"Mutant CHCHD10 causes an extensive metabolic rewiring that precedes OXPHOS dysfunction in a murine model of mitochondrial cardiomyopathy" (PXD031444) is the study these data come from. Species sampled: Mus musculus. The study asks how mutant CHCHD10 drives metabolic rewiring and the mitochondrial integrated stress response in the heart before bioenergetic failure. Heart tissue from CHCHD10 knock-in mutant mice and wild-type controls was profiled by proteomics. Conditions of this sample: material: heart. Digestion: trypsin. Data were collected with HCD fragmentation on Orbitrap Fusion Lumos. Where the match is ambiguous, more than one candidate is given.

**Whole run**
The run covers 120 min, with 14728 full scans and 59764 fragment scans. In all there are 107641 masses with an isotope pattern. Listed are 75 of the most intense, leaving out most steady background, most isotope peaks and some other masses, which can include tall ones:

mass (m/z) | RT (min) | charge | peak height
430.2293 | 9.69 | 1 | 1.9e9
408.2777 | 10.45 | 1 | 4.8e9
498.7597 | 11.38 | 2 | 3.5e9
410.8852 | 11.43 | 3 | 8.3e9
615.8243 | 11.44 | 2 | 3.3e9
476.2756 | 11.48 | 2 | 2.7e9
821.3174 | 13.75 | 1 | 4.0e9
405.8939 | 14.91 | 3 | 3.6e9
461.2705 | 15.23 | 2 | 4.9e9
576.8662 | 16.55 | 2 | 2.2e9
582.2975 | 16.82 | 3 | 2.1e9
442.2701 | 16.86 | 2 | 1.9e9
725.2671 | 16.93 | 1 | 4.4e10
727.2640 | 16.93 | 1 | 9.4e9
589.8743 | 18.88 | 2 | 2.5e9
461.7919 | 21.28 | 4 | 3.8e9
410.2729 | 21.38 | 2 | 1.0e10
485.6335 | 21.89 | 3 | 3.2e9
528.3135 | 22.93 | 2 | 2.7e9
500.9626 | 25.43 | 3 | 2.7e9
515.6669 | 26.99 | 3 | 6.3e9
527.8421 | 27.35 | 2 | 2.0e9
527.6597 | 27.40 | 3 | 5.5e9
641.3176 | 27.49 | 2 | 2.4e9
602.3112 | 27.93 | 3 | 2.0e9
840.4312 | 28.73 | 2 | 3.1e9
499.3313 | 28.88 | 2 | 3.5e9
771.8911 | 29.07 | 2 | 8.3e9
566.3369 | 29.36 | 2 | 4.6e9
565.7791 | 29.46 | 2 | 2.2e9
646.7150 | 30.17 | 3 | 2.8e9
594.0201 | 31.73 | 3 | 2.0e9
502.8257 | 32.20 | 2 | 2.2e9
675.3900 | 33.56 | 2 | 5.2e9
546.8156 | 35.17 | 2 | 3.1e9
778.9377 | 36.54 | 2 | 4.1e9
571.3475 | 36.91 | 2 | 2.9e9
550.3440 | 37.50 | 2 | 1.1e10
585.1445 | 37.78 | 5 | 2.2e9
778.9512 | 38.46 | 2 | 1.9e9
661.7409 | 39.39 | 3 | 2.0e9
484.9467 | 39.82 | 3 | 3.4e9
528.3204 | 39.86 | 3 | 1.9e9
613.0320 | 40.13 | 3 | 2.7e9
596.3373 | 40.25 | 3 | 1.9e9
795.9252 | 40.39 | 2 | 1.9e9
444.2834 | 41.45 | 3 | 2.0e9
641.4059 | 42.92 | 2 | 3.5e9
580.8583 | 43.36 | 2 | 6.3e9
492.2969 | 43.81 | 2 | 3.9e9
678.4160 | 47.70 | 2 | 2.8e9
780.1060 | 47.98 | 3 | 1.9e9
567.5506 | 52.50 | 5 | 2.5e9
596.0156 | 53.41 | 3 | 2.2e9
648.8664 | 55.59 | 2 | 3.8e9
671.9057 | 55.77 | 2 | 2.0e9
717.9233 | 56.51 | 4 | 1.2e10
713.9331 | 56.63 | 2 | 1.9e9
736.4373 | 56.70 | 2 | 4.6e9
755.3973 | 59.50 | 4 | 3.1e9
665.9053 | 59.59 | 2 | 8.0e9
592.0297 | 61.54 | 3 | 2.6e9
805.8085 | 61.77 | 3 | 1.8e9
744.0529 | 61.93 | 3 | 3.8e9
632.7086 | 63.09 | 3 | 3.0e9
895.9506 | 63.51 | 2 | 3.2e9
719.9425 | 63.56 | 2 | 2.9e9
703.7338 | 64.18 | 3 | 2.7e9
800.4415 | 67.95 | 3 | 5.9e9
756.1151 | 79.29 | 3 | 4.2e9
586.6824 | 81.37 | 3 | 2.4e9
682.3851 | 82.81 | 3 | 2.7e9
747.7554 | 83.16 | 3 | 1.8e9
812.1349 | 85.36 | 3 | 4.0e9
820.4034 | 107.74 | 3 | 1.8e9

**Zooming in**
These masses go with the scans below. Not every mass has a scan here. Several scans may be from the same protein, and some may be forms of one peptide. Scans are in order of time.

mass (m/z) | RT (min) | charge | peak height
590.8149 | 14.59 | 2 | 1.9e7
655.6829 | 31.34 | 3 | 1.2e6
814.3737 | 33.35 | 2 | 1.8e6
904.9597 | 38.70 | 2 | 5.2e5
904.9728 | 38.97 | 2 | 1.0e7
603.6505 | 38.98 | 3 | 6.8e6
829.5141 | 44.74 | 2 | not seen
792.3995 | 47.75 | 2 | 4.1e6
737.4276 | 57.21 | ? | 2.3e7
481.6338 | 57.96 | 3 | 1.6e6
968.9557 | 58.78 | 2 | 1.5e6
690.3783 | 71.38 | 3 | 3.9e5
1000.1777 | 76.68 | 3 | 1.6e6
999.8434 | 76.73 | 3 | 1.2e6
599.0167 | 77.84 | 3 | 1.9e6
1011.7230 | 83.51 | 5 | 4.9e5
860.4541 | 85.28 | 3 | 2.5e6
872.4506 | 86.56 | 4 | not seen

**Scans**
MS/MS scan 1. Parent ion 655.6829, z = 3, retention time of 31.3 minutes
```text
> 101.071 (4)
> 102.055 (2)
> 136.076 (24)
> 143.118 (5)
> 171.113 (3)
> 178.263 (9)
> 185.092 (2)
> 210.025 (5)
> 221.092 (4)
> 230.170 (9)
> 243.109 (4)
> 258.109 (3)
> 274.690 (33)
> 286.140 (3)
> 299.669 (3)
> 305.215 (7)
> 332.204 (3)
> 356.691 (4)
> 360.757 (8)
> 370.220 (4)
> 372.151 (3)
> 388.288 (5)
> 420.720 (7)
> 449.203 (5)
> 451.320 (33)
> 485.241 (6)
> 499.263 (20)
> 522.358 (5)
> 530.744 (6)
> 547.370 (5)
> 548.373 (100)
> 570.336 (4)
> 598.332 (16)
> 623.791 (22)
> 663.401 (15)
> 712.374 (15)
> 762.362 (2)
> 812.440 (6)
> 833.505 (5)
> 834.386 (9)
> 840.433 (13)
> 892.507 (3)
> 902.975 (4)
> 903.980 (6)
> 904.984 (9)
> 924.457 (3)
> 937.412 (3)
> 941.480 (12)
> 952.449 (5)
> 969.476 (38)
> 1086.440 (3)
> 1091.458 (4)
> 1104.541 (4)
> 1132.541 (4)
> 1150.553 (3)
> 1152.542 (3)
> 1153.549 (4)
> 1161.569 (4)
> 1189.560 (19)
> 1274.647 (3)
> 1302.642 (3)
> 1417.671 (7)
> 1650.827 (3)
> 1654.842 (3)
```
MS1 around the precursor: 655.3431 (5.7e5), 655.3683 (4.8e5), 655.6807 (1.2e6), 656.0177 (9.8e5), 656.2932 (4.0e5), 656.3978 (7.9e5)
Rank 1: RAAAEVNQEYGLDPK(tmtpro)
ID confidence: high
From: Fumarate hydratase, mitochondrial (Fh, P97807)
Interpreted peaks: 101.07 = Imm-Q, 102.06 = Imm-E, 136.08 = Imm-Y, 143.12 = int. GL-CO, 171.11 = int. GL, 221.09 = int. YG, 243.11 = int. NQ, 258.11 = int. QE, 274.69 = y2++, 286.14 = int. GLD, 299.67 = b6++, 305.22 = cleaved tag, 332.20 = y3++, 356.69 = b7++, 370.22 = b4, 372.15 = int. NQE, 420.72 = b8++, 449.20 = int. YGLD, 451.32 = y1, 485.24 = b9++, 499.26 = b5, 548.37 = y2, 570.34 = a6, 598.33 = b6, 663.40 = y3, 712.37 = b7, 812.44 = a8, 833.51 = y5, 840.43 = b8, 941.48 = a9, 952.45 = b9-NH3, 969.48 = b9, 1104.54 = a10, 1132.54 = b10, 1161.57 = a11, 1189.56 = b11, 1274.65 = a12, 1302.64 = b12, 1417.67 = b13

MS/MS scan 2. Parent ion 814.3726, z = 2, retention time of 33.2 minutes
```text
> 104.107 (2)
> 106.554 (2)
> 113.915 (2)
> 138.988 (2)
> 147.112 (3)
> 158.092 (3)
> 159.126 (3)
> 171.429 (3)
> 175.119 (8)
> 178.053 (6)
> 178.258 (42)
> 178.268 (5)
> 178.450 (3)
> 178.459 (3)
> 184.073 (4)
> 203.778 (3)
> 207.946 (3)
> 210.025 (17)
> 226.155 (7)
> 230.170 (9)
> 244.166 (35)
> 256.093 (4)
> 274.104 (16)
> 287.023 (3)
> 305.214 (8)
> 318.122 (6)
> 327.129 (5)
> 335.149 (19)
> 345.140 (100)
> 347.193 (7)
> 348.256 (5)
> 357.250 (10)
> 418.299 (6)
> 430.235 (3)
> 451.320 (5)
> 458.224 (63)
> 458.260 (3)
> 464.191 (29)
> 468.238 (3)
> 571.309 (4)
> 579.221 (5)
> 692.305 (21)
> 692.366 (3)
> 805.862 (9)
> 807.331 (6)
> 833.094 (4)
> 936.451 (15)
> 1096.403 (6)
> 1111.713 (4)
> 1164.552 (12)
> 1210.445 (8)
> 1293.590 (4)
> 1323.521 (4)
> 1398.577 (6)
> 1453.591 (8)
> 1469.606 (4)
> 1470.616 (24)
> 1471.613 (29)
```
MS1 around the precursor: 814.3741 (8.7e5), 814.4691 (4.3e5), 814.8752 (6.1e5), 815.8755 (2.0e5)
Rank 1: (tmtpro)-LNC(cam)EDIDEC(cam)R
ID confidence: high
From: EGF-containing fibulin-like extracellular matrix protein 1 (Efemp1, Q8BPB5)
Interpreted peaks: 158.09 = y1-NH3, 175.12 = y1, 305.21 = cleaved tag, 318.12 = y2-NH3, 335.15 = y2, 418.30 = b1, 464.19 = y3, 579.22 = y4, 692.31 = y5, 692.37 = b3, 805.86 = precursor-NH3++, 807.33 = y6, 936.45 = b5, 1096.40 = y8, 1164.55 = b7, 1210.45 = y9, 1293.59 = b8

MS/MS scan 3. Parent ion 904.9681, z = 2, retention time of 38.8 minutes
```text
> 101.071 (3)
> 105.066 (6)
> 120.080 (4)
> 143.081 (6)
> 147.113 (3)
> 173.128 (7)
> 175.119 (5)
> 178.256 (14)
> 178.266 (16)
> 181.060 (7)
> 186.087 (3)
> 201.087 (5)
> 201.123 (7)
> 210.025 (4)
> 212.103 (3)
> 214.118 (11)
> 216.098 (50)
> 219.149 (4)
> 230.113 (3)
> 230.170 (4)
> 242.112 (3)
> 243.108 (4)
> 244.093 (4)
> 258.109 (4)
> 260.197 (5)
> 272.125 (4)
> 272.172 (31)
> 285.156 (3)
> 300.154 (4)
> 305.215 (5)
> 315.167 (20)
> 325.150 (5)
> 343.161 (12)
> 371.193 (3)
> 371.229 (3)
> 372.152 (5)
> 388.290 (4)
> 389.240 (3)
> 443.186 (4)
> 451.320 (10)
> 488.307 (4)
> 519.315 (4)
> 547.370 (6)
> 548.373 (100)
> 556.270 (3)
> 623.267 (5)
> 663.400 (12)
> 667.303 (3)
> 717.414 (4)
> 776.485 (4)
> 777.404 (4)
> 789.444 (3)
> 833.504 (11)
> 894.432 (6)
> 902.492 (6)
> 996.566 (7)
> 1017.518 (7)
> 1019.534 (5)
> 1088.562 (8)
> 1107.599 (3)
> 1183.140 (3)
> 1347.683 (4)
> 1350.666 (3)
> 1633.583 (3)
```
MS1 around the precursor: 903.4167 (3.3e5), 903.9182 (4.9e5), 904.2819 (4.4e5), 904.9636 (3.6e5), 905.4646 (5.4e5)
Against scan 1, this peptide measures about 156.11 Da lighter. Shared peaks include that scan's y1, y2, y3 and y5. Moved by the same mass: scan 1's b4 to 214.12 (b3 here), b5 to 343.16 (b4 here), b7 to 556.27 (b6 here).
Rank 1: AAAEVNQEYGLDPK(tmtpro)
ID confidence: high
From: Fumarate hydratase, mitochondrial (Fh, P97807)
Interpreted peaks: 101.07 = Imm-Q, 143.08 = b2, 214.12 = b3, 272.13 = int. AAE, 300.15 = int. AEV, 305.22 = cleaved tag, 315.17 = a4, 325.15 = b4-H2O, 343.16 = b4, 371.19 = int. AAEV, 372.15 = int. NQE, 451.32 = y1, 548.37 = y2, 556.27 = b6, 663.40 = y3, 667.30 = b7-NH3, 776.49 = y4, 833.50 = y5, 996.57 = y6, 1107.60 = y7-H2O

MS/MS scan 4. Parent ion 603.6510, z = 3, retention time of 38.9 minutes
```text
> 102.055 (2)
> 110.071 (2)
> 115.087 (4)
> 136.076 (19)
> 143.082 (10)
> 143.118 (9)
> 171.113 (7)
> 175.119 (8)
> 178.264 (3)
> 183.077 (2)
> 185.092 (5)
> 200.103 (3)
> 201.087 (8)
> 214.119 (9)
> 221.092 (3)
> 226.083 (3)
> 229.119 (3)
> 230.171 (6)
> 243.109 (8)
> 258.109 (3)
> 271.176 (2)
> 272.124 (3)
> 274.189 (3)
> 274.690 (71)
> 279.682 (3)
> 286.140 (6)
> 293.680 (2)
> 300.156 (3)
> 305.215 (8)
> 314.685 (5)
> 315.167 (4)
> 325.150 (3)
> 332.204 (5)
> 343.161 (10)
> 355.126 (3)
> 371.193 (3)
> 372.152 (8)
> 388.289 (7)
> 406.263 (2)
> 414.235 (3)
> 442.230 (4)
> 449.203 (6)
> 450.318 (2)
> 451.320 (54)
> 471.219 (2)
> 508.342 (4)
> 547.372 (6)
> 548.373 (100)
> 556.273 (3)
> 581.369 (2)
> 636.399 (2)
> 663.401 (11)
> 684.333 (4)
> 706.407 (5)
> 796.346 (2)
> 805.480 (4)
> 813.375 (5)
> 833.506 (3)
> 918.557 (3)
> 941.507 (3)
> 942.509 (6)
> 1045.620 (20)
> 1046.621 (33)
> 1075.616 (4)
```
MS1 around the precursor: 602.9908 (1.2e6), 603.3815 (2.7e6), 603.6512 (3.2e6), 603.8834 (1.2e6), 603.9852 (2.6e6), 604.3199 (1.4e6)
Same neutral mass as scan 3, at another charge and at about the same time. Recurring here: that scan's b2, b3, b4, b6, y1, y2, y3 and y5.
Rank 1: AAAEVNQEYGLDPK(tmtpro)
ID confidence: high
From: Fumarate hydratase, mitochondrial (Fh, P97807)
Interpreted peaks: 102.06 = Imm-E, 115.09 = a2, 136.08 = Imm-Y, 143.08 = b2, 143.12 = int. GL-CO, 171.11 = int. GL, 183.08 = int. AE-H2O, 201.09 = int. AE, 214.12 = b3, 221.09 = int. YG, 229.12 = int. EV, 243.11 = int. NQ, 258.11 = int. QE, 272.12 = int. AAE, 274.69 = y2++, 286.14 = int. GLD, 300.16 = int. AEV, 305.22 = cleaved tag, 315.17 = a4, 325.15 = b4-H2O, 332.20 = y3++, 343.16 = b4, 371.19 = int. AAEV, 372.15 = int. NQE, 414.24 = a5, 442.23 = b5, 449.20 = int. YGLD, 451.32 = y1, 471.22 = int. EVNQ, 548.37 = y2, 556.27 = b6, 663.40 = y3, 684.33 = b7, 796.35 = b8-NH3, 813.38 = b8, 833.51 = y5

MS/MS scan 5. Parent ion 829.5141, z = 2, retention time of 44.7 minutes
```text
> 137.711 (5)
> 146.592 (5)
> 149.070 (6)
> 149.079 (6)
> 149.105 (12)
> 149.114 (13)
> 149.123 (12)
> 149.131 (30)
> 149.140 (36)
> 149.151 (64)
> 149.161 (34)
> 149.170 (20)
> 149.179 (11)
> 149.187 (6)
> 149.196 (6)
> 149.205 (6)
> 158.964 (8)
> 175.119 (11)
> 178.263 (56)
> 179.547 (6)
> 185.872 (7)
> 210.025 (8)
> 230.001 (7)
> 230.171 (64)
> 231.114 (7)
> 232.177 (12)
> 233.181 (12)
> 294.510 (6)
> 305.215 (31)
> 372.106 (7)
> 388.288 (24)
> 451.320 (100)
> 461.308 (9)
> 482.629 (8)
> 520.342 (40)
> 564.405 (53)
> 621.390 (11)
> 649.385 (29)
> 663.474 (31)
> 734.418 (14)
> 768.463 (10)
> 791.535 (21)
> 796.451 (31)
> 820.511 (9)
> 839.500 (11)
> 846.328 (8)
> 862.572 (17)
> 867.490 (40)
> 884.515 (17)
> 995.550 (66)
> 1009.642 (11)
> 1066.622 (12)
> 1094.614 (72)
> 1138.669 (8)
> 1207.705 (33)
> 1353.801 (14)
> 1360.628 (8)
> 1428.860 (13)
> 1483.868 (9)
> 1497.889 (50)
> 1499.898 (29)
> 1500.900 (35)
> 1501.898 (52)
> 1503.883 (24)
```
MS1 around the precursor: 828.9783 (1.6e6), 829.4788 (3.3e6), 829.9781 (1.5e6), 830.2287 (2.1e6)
Rank 1: SK(tmtpro)EFAQVIK(tmtpro)
ID confidence: high
From: Fumarate hydratase, mitochondrial (Fh, P97807)
Interpreted peaks: 305.22 = cleaved tag, 451.32 = y1, 520.34 = b2, 564.41 = y2, 621.39 = a3, 649.39 = b3, 663.47 = y3, 768.46 = a4, 791.54 = y4, 796.45 = b4, 820.51 = precursor-H2O++, 839.50 = a5, 862.57 = y5, 867.49 = b5, 995.55 = b6, 1009.64 = y6, 1066.62 = a7, 1094.61 = b7, 1207.71 = b8

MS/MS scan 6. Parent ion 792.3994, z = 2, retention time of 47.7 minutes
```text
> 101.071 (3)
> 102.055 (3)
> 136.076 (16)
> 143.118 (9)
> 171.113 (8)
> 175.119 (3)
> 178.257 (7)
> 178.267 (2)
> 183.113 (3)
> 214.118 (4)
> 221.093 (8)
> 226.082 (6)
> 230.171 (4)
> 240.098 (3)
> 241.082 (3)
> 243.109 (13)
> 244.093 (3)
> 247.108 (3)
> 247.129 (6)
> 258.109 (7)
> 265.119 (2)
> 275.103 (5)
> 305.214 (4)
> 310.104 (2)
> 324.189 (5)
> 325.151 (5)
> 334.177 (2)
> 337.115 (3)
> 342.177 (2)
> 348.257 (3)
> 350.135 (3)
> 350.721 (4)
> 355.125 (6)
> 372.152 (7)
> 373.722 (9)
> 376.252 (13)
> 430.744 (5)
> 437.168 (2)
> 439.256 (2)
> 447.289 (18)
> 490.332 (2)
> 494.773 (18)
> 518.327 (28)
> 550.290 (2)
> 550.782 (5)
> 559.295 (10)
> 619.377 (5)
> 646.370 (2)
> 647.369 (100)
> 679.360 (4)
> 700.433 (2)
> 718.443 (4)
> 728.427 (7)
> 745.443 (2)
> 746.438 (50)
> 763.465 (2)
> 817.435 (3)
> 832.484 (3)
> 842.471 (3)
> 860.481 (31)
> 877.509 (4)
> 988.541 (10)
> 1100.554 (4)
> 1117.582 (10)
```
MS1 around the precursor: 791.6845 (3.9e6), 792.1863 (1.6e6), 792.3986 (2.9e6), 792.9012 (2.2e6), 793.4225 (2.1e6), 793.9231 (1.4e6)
Rank 1: (tmtpro)-AAAEVNQEYGLD
ID confidence: high
From: Fumarate hydratase, mitochondrial (Fh, P97807)
Interpreted peaks: 101.07 = Imm-Q, 102.06 = Imm-E, 136.08 = Imm-Y, 143.12 = int. GL-CO, 171.11 = int. GL, 214.12 = int. VN, 221.09 = int. YG, 240.10 = int. QE-H2O, 243.11 = int. NQ, 247.13 = y2, 258.11 = int. QE, 305.21 = cleaved tag, 334.18 = int. YGL, 342.18 = int. VNQ, 348.26 = a1, 350.14 = int. EYG, 372.15 = int. NQE, 376.25 = b1, 447.29 = b2, 490.33 = a3, 518.33 = b3, 619.38 = a4, 647.37 = b4, 718.44 = a5, 728.43 = b5-H2O, 746.44 = b5, 832.48 = a6, 842.47 = b6-H2O, 860.48 = b6, 988.54 = b7, 1100.55 = b8-NH3, 1117.58 = b8

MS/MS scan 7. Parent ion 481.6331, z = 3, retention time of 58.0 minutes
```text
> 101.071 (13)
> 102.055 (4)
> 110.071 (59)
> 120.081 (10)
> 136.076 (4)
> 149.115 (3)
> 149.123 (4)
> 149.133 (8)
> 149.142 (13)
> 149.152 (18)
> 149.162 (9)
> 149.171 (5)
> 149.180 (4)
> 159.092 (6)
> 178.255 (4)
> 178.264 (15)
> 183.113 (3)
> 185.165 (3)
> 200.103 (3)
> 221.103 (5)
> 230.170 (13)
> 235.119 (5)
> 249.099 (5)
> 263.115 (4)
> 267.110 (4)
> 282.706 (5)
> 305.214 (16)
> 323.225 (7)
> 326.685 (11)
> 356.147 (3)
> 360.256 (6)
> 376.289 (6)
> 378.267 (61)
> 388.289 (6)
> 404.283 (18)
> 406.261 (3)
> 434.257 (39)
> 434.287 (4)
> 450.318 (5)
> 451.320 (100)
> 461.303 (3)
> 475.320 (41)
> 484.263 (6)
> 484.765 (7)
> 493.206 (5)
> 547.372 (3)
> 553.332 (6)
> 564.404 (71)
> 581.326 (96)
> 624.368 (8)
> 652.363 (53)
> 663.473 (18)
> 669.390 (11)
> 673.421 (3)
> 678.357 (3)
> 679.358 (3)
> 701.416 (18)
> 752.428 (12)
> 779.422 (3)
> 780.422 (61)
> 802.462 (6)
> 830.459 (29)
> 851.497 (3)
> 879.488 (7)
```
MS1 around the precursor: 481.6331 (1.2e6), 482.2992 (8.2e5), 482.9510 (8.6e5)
Against scan 5, the neutral mass is about 215.14 Da lighter. Shared peaks include that scan's y1, y2 and y3. Shifted by that mass: scan 5's b3 to 434.26 (b1 here), b4 to 581.33 (b2 here), b5 to 652.36 (b3 here), b6 to 780.42 (b4 here), b7 to 879.49 (b5 here).
Rank 1: (tmtpro)-EFAQVIK(tmtpro)
ID confidence: high
From: Fumarate hydratase, mitochondrial (Fh, P97807)
Interpreted peaks: 101.07 = Imm-Q, 102.06 = Imm-E, 120.08 = Imm-F, 200.10 = int. AQ, 282.71 = y2++, 305.21 = cleaved tag, 406.26 = a1, 434.26 = b1, 451.32 = y1, 553.33 = a2, 564.40 = y2, 581.33 = b2, 624.37 = a3, 652.36 = b3, 663.47 = y3, 752.43 = a4, 780.42 = b4, 851.50 = a5, 879.49 = b5

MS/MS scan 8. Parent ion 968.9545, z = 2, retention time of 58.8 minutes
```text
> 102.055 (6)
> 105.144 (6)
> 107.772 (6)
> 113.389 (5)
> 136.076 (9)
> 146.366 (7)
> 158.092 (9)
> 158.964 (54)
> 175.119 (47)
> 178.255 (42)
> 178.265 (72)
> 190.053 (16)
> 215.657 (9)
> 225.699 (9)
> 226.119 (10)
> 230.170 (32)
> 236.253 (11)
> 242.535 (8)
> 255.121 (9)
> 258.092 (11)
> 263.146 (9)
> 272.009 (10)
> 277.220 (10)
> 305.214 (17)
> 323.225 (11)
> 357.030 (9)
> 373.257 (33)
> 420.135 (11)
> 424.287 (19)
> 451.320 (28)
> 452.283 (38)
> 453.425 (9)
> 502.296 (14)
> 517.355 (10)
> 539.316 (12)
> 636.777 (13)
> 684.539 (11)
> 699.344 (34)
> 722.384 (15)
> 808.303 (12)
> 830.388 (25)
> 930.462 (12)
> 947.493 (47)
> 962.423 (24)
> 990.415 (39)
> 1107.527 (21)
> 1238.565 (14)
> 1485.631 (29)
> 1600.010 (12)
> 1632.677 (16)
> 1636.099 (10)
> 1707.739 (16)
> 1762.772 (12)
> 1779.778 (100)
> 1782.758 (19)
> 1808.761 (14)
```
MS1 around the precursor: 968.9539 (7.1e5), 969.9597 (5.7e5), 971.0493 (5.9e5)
Rank 1: (tmtpro)-FSC(cam)MC(cam)PQGYEVVR
ID confidence: high
From: EGF-containing fibulin-like extracellular matrix protein 1 (Efemp1, Q8BPB5)
Interpreted peaks: 102.06 = Imm-E, 136.08 = Imm-Y, 158.09 = y1-NH3, 175.12 = y1, 305.21 = cleaved tag, 373.26 = y3, 424.29 = a1, 452.28 = b1, 502.30 = y4, 539.32 = b2, 699.34 = b3, 722.38 = y6, 830.39 = b4, 930.46 = y8-NH3, 947.49 = y8, 962.42 = a5, 990.42 = b5, 1107.53 = y9, 1238.57 = y10, 1485.63 = y12

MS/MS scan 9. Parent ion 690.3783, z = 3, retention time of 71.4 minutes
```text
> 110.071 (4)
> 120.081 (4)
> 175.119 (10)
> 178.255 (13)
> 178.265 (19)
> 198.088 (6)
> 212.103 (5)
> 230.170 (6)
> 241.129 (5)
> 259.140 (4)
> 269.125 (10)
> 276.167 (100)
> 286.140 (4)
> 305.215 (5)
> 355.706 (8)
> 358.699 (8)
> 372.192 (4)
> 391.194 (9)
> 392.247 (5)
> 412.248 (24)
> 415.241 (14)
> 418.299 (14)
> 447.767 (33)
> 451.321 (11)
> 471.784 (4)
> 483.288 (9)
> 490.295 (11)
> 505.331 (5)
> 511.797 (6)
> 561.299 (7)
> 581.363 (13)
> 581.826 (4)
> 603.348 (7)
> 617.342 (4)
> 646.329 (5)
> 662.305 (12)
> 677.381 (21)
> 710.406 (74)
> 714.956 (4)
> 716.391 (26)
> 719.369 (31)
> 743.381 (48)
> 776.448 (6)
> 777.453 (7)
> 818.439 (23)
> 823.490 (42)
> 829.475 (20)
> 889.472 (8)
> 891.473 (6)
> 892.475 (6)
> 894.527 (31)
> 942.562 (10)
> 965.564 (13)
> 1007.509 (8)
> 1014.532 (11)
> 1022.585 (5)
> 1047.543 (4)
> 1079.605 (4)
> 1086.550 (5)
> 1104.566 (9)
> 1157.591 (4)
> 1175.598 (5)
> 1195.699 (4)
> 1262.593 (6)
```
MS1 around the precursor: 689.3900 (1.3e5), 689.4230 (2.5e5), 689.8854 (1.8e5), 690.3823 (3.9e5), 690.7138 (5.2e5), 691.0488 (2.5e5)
Rank 1: (tmtpro)-IYELAAGGTAVGTGLN(deam)TR
ID confidence: high
From: Fumarate hydratase, mitochondrial (Fh, P97807)
Interpreted peaks: 175.12 = y1, 259.14 = y2-NH3, 276.17 = y2, 286.14 = int. GLN(deam), 305.22 = cleaved tag, 391.19 = y3, 418.30 = b1, 561.30 = y5, 581.36 = b2, 710.41 = b3, 719.37 = y7, 818.44 = y8, 823.49 = b4, 889.47 = y9, 894.53 = b5, 965.56 = b6, 1022.59 = b7, 1047.54 = y11, 1079.61 = b8, 1086.55 = y12-H2O, 1104.57 = y12, 1157.59 = y13-H2O, 1175.60 = y13

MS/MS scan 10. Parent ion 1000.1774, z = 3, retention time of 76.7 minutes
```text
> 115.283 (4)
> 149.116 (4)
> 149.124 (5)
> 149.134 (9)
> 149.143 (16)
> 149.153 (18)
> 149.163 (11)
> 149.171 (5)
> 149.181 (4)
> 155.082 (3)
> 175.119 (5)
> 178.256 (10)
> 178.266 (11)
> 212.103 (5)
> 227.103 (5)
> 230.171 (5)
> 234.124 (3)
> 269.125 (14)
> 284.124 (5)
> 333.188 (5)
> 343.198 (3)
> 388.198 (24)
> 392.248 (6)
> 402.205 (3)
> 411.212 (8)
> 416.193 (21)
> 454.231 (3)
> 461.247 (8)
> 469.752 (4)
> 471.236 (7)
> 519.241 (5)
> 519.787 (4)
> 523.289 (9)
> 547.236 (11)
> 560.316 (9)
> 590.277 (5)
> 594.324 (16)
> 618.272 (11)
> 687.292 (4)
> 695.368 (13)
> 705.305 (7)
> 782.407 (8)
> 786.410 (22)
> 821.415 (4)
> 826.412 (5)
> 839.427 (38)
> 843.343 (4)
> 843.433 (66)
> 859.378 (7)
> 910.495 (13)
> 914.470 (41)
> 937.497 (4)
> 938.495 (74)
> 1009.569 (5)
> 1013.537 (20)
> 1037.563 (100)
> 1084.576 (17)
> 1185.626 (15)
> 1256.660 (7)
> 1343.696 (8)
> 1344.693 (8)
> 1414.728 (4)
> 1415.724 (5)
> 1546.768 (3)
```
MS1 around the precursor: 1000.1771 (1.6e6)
Rank 1: (tmtpro)-SMATSGVVPGGGFMASATAVAGPEVQTGR picked at isotope +1
ID confidence: high
From: EGF-containing fibulin-like extracellular matrix protein 1 (Efemp1, Q8BPB5)
Interpreted peaks: 155.08 = int. PG, 175.12 = y1, 212.10 = int. PGG, 227.10 = int. PE, 269.13 = int. PGGG, 284.12 = int. GPE, 333.19 = y3, 343.20 = int. SGVV, 392.25 = b1, 416.19 = int. PGGGF, 454.23 = int. PEVQ, 461.25 = y4, 523.29 = b2, 547.24 = int. PGGGFM, 560.32 = y5, 594.32 = b3, 695.37 = b4, 782.41 = b5, 786.41 = y7, 821.42 = b6-H2O, 826.41 = y8-NH3, 839.43 = b6, 843.43 = y8, 910.50 = a7, 914.47 = y9, 938.50 = b7, 1009.57 = a8, 1013.54 = y10, 1037.56 = b8, 1084.58 = y11, 1185.63 = y12, 1256.66 = y13, 1343.70 = y14, 1344.69 = y14 isotope, 1414.73 = y15, 1415.72 = y15 isotope

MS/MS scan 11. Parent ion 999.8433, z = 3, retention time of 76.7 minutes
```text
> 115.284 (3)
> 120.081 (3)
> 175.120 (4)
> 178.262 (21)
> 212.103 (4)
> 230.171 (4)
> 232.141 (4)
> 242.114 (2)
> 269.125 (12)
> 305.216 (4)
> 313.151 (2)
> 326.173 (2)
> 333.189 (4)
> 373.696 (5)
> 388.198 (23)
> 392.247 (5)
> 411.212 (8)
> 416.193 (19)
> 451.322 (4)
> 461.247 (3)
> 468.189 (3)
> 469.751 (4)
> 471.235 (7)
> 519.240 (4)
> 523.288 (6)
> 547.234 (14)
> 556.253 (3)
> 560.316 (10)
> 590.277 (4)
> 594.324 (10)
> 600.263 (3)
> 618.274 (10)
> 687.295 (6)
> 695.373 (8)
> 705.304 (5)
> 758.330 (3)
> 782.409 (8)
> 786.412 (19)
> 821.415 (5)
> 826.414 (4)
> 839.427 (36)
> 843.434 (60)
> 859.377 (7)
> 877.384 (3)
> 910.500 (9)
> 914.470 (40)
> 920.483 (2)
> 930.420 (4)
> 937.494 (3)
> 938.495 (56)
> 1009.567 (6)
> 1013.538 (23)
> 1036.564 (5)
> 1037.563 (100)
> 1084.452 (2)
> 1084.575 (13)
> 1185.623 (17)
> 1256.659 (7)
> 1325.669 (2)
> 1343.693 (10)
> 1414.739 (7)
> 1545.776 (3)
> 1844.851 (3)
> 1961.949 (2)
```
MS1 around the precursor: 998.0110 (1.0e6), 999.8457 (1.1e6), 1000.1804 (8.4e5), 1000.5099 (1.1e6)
Rank 1: (tmtpro)-SMATSGVVPGGGFMASATAVAGPEVQTGR
ID confidence: high
From: EGF-containing fibulin-like extracellular matrix protein 1 (Efemp1, Q8BPB5)
Interpreted peaks: 120.08 = Imm-F, 175.12 = y1, 212.10 = int. PGG, 232.14 = y2, 269.13 = int. PGGG, 305.22 = cleaved tag, 326.17 = int. PEV, 333.19 = y3, 392.25 = b1, 416.19 = int. PGGGF, 461.25 = y4, 523.29 = b2, 547.23 = int. PGGGFM, 560.32 = y5, 594.32 = b3, 695.37 = b4, 782.41 = b5, 786.41 = y7, 821.42 = b6-H2O, 826.41 = y8-NH3, 839.43 = b6, 843.43 = y8, 910.50 = a7, 914.47 = y9, 920.48 = b7-H2O, 938.50 = b7, 1009.57 = a8, 1013.54 = y10, 1037.56 = b8, 1084.58 = y11, 1185.62 = y12, 1256.66 = y13, 1343.69 = y14, 1414.74 = y15, 1545.78 = y16

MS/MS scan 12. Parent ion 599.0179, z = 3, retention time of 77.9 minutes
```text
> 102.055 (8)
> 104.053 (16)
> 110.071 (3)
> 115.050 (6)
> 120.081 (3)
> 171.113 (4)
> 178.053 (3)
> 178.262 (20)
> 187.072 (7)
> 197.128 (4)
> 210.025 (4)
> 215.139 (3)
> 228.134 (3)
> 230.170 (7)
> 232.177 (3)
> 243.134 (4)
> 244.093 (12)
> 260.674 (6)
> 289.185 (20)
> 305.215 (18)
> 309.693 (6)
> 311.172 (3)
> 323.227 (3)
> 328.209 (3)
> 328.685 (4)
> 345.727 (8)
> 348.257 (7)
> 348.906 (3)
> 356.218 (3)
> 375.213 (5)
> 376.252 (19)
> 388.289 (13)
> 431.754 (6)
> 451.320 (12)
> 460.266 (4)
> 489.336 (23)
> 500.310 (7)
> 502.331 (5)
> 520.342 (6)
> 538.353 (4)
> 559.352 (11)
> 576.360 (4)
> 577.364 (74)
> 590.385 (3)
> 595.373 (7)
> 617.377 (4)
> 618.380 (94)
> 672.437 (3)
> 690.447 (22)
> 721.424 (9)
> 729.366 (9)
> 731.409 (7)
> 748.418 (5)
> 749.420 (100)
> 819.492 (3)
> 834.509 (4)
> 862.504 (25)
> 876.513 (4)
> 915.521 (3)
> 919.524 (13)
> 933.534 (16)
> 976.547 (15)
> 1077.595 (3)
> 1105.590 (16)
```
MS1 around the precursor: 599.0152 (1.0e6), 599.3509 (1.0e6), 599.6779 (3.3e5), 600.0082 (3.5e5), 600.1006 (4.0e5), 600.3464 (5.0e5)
Rank 1: unassigned

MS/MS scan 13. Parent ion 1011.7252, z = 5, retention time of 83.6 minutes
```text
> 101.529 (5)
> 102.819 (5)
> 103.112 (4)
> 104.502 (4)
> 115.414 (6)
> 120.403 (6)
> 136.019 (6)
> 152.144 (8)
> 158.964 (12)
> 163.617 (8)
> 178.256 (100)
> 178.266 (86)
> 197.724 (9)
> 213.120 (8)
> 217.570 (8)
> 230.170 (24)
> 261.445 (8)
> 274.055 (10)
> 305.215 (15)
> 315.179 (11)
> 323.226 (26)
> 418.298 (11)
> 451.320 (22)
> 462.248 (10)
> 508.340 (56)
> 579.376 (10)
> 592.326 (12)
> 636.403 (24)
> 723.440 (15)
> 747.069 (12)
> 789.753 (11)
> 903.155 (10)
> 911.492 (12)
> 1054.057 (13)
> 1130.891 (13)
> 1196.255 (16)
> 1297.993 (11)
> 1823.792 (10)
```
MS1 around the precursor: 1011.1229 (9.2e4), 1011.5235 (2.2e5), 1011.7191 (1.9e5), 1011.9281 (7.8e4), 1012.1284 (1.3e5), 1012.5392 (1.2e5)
Rank 1: unknown

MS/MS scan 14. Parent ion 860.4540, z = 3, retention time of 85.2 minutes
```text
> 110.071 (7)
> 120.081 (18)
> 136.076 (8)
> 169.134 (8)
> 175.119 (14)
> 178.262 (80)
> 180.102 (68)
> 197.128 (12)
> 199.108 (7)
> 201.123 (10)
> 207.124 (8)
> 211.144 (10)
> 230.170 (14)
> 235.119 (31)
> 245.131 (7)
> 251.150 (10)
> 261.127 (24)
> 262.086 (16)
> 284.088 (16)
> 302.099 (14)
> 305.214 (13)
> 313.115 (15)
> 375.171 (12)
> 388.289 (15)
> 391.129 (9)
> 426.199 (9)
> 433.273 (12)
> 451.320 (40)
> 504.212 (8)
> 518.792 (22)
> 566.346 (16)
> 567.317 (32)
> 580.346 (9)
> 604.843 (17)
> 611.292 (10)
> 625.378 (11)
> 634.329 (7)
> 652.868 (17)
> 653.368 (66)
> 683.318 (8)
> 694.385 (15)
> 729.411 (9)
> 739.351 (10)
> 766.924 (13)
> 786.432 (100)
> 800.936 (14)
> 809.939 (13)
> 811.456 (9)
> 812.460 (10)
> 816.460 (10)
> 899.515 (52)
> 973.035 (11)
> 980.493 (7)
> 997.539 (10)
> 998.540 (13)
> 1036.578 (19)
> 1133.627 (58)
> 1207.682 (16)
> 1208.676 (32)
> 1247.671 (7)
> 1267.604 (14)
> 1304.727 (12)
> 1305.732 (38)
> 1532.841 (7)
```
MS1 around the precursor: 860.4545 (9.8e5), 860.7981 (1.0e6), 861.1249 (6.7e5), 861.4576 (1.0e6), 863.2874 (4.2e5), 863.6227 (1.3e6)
Rank 1: LM(ox)NESLMLVTALNPHIGYDK(tmtpro)
ID confidence: high
From: Fumarate hydratase, mitochondrial (Fh, P97807)
Interpreted peaks: 110.07 = Imm-H, 136.08 = Imm-Y, 197.13 = b2-CH4SO, 261.13 = b2, 305.21 = cleaved tag, 375.17 = b3, 391.13 = int. M(ox)NE, 451.32 = y1, 504.21 = b4, 518.79 = y6++, 566.35 = y2, 567.32 = y7++, 683.32 = int. PHIGYD, 729.41 = y3, 766.92 = y11++, 786.43 = y4, 816.46 = y12++, 899.52 = y5, 1036.58 = y6, 1133.63 = y7, 1247.67 = y8, 1532.84 = y11

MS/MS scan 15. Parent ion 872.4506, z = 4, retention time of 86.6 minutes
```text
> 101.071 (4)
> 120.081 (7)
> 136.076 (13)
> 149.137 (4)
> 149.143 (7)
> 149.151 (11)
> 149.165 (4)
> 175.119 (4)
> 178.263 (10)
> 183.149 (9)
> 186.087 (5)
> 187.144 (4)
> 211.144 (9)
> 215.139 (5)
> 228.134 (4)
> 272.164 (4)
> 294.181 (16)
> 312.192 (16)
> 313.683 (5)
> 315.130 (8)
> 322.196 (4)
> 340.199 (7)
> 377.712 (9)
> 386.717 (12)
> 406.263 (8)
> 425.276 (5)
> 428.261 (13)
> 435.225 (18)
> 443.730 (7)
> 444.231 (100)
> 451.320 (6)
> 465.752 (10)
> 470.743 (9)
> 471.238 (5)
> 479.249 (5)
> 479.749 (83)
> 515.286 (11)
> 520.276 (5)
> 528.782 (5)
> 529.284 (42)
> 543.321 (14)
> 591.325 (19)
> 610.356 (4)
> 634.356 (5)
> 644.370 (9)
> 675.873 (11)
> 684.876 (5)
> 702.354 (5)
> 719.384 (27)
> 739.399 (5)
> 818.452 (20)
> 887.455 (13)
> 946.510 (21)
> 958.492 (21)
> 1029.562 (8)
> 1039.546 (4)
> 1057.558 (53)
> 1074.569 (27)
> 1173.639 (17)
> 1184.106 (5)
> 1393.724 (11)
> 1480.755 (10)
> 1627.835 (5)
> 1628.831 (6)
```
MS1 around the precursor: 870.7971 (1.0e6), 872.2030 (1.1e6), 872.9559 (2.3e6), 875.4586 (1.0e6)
Rank 1: (tmtpro)-THTQDAVPLTLGQEFSGYVQQVQYAM(ox)VR
ID confidence: fairly high
From: Fumarate hydratase, mitochondrial (Fh, P97807)
Interpreted peaks: 101.07 = Imm-Q, 120.08 = Imm-F, 136.08 = Imm-Y, 175.12 = y1, 183.15 = int. PL-CO, 186.09 = int. GQ, 187.14 = int. LT-CO, 211.14 = int. PL, 215.14 = int. LT, 228.13 = int. VQ, 272.16 = b2++, 294.18 = int. PLT-H2O, 312.19 = int. PLT, 313.68 = b3-H2O++, 315.13 = int. QDA, 377.71 = b4-H2O++, 386.72 = b4++, 406.26 = b1, 425.28 = int. PLTL, 428.26 = y4-CH4SO, 435.23 = b5-H2O++, 444.23 = b5++, 470.74 = b6-H2O++, 471.24 = b6-NH3++, 479.75 = b6++, 520.28 = b7-H2O++, 529.28 = b7++, 543.32 = b2, 591.33 = y5-CH4SO, 610.36 = int. PLTLGQ, 634.36 = b9++, 644.37 = b3, 675.87 = b10-H2O++, 684.88 = b10++, 719.38 = y6-CH4SO, 818.45 = y7-CH4SO, 887.46 = b5, 946.51 = y8-CH4SO, 958.49 = b6, 1029.56 = a7, 1039.55 = b7-H2O, 1057.56 = b7, 1074.57 = y9-CH4SO, 1173.64 = y10-CH4SO, 1393.72 = y12-CH4SO, 1480.76 = y13-CH4SO

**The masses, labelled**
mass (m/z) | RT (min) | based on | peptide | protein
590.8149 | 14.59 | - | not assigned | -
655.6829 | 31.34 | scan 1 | RAAAEVNQEYGLDPK(tmtpro) | Fh
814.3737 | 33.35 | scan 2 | (tmtpro)-LNC(cam)EDIDEC(cam)R | Efemp1
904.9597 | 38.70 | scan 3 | AAAEVNQEYGLDPK(tmtpro) | Fh
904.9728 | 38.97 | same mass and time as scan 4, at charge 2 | AAAEVNQEYGLDPK(tmtpro) | Fh
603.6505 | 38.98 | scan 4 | AAAEVNQEYGLDPK(tmtpro) | Fh
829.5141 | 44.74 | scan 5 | SK(tmtpro)EFAQVIK(tmtpro) | Fh
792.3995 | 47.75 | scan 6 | (tmtpro)-AAAEVNQEYGLD | Fh
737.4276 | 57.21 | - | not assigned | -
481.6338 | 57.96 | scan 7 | (tmtpro)-EFAQVIK(tmtpro) | Fh
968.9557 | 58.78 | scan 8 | (tmtpro)-FSC(cam)MC(cam)PQGYEVVR | Efemp1
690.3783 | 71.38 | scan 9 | (tmtpro)-IYELAAGGTAVGTGLN(deam)TR | Fh
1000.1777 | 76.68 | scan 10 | (tmtpro)-SMATSGVVPGGGFMASATAVAGPEVQTGR picked at isotope +1 | Efemp1
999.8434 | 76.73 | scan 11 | (tmtpro)-SMATSGVVPGGGFMASATAVAGPEVQTGR | Efemp1
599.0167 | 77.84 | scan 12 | not assigned | -
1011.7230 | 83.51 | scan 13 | not assigned | -
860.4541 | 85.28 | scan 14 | LM(ox)NESLMLVTALNPHIGYDK(tmtpro) | Fh
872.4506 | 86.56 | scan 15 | (tmtpro)-THTQDAVPLTLGQEFSGYVQQVQYAM(ox)VR | Fh

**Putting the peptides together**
- Scans 1, 3, 4, 5, 6, 7, 9, 14 and 15: 8 peptides of Fumarate hydratase, mitochondrial (Fh, P97807). These scans cover residues 98-112, 219-227, 231-258, 266-283 and 445-464 of its 507 residues.
- Scans 2, 8, 10 and 11: 3 peptides of EGF-containing fibulin-like extracellular matrix protein 1 (Efemp1, Q8BPB5). These scans cover residues 106-134, 290-299 and 316-328 of its 493 residues.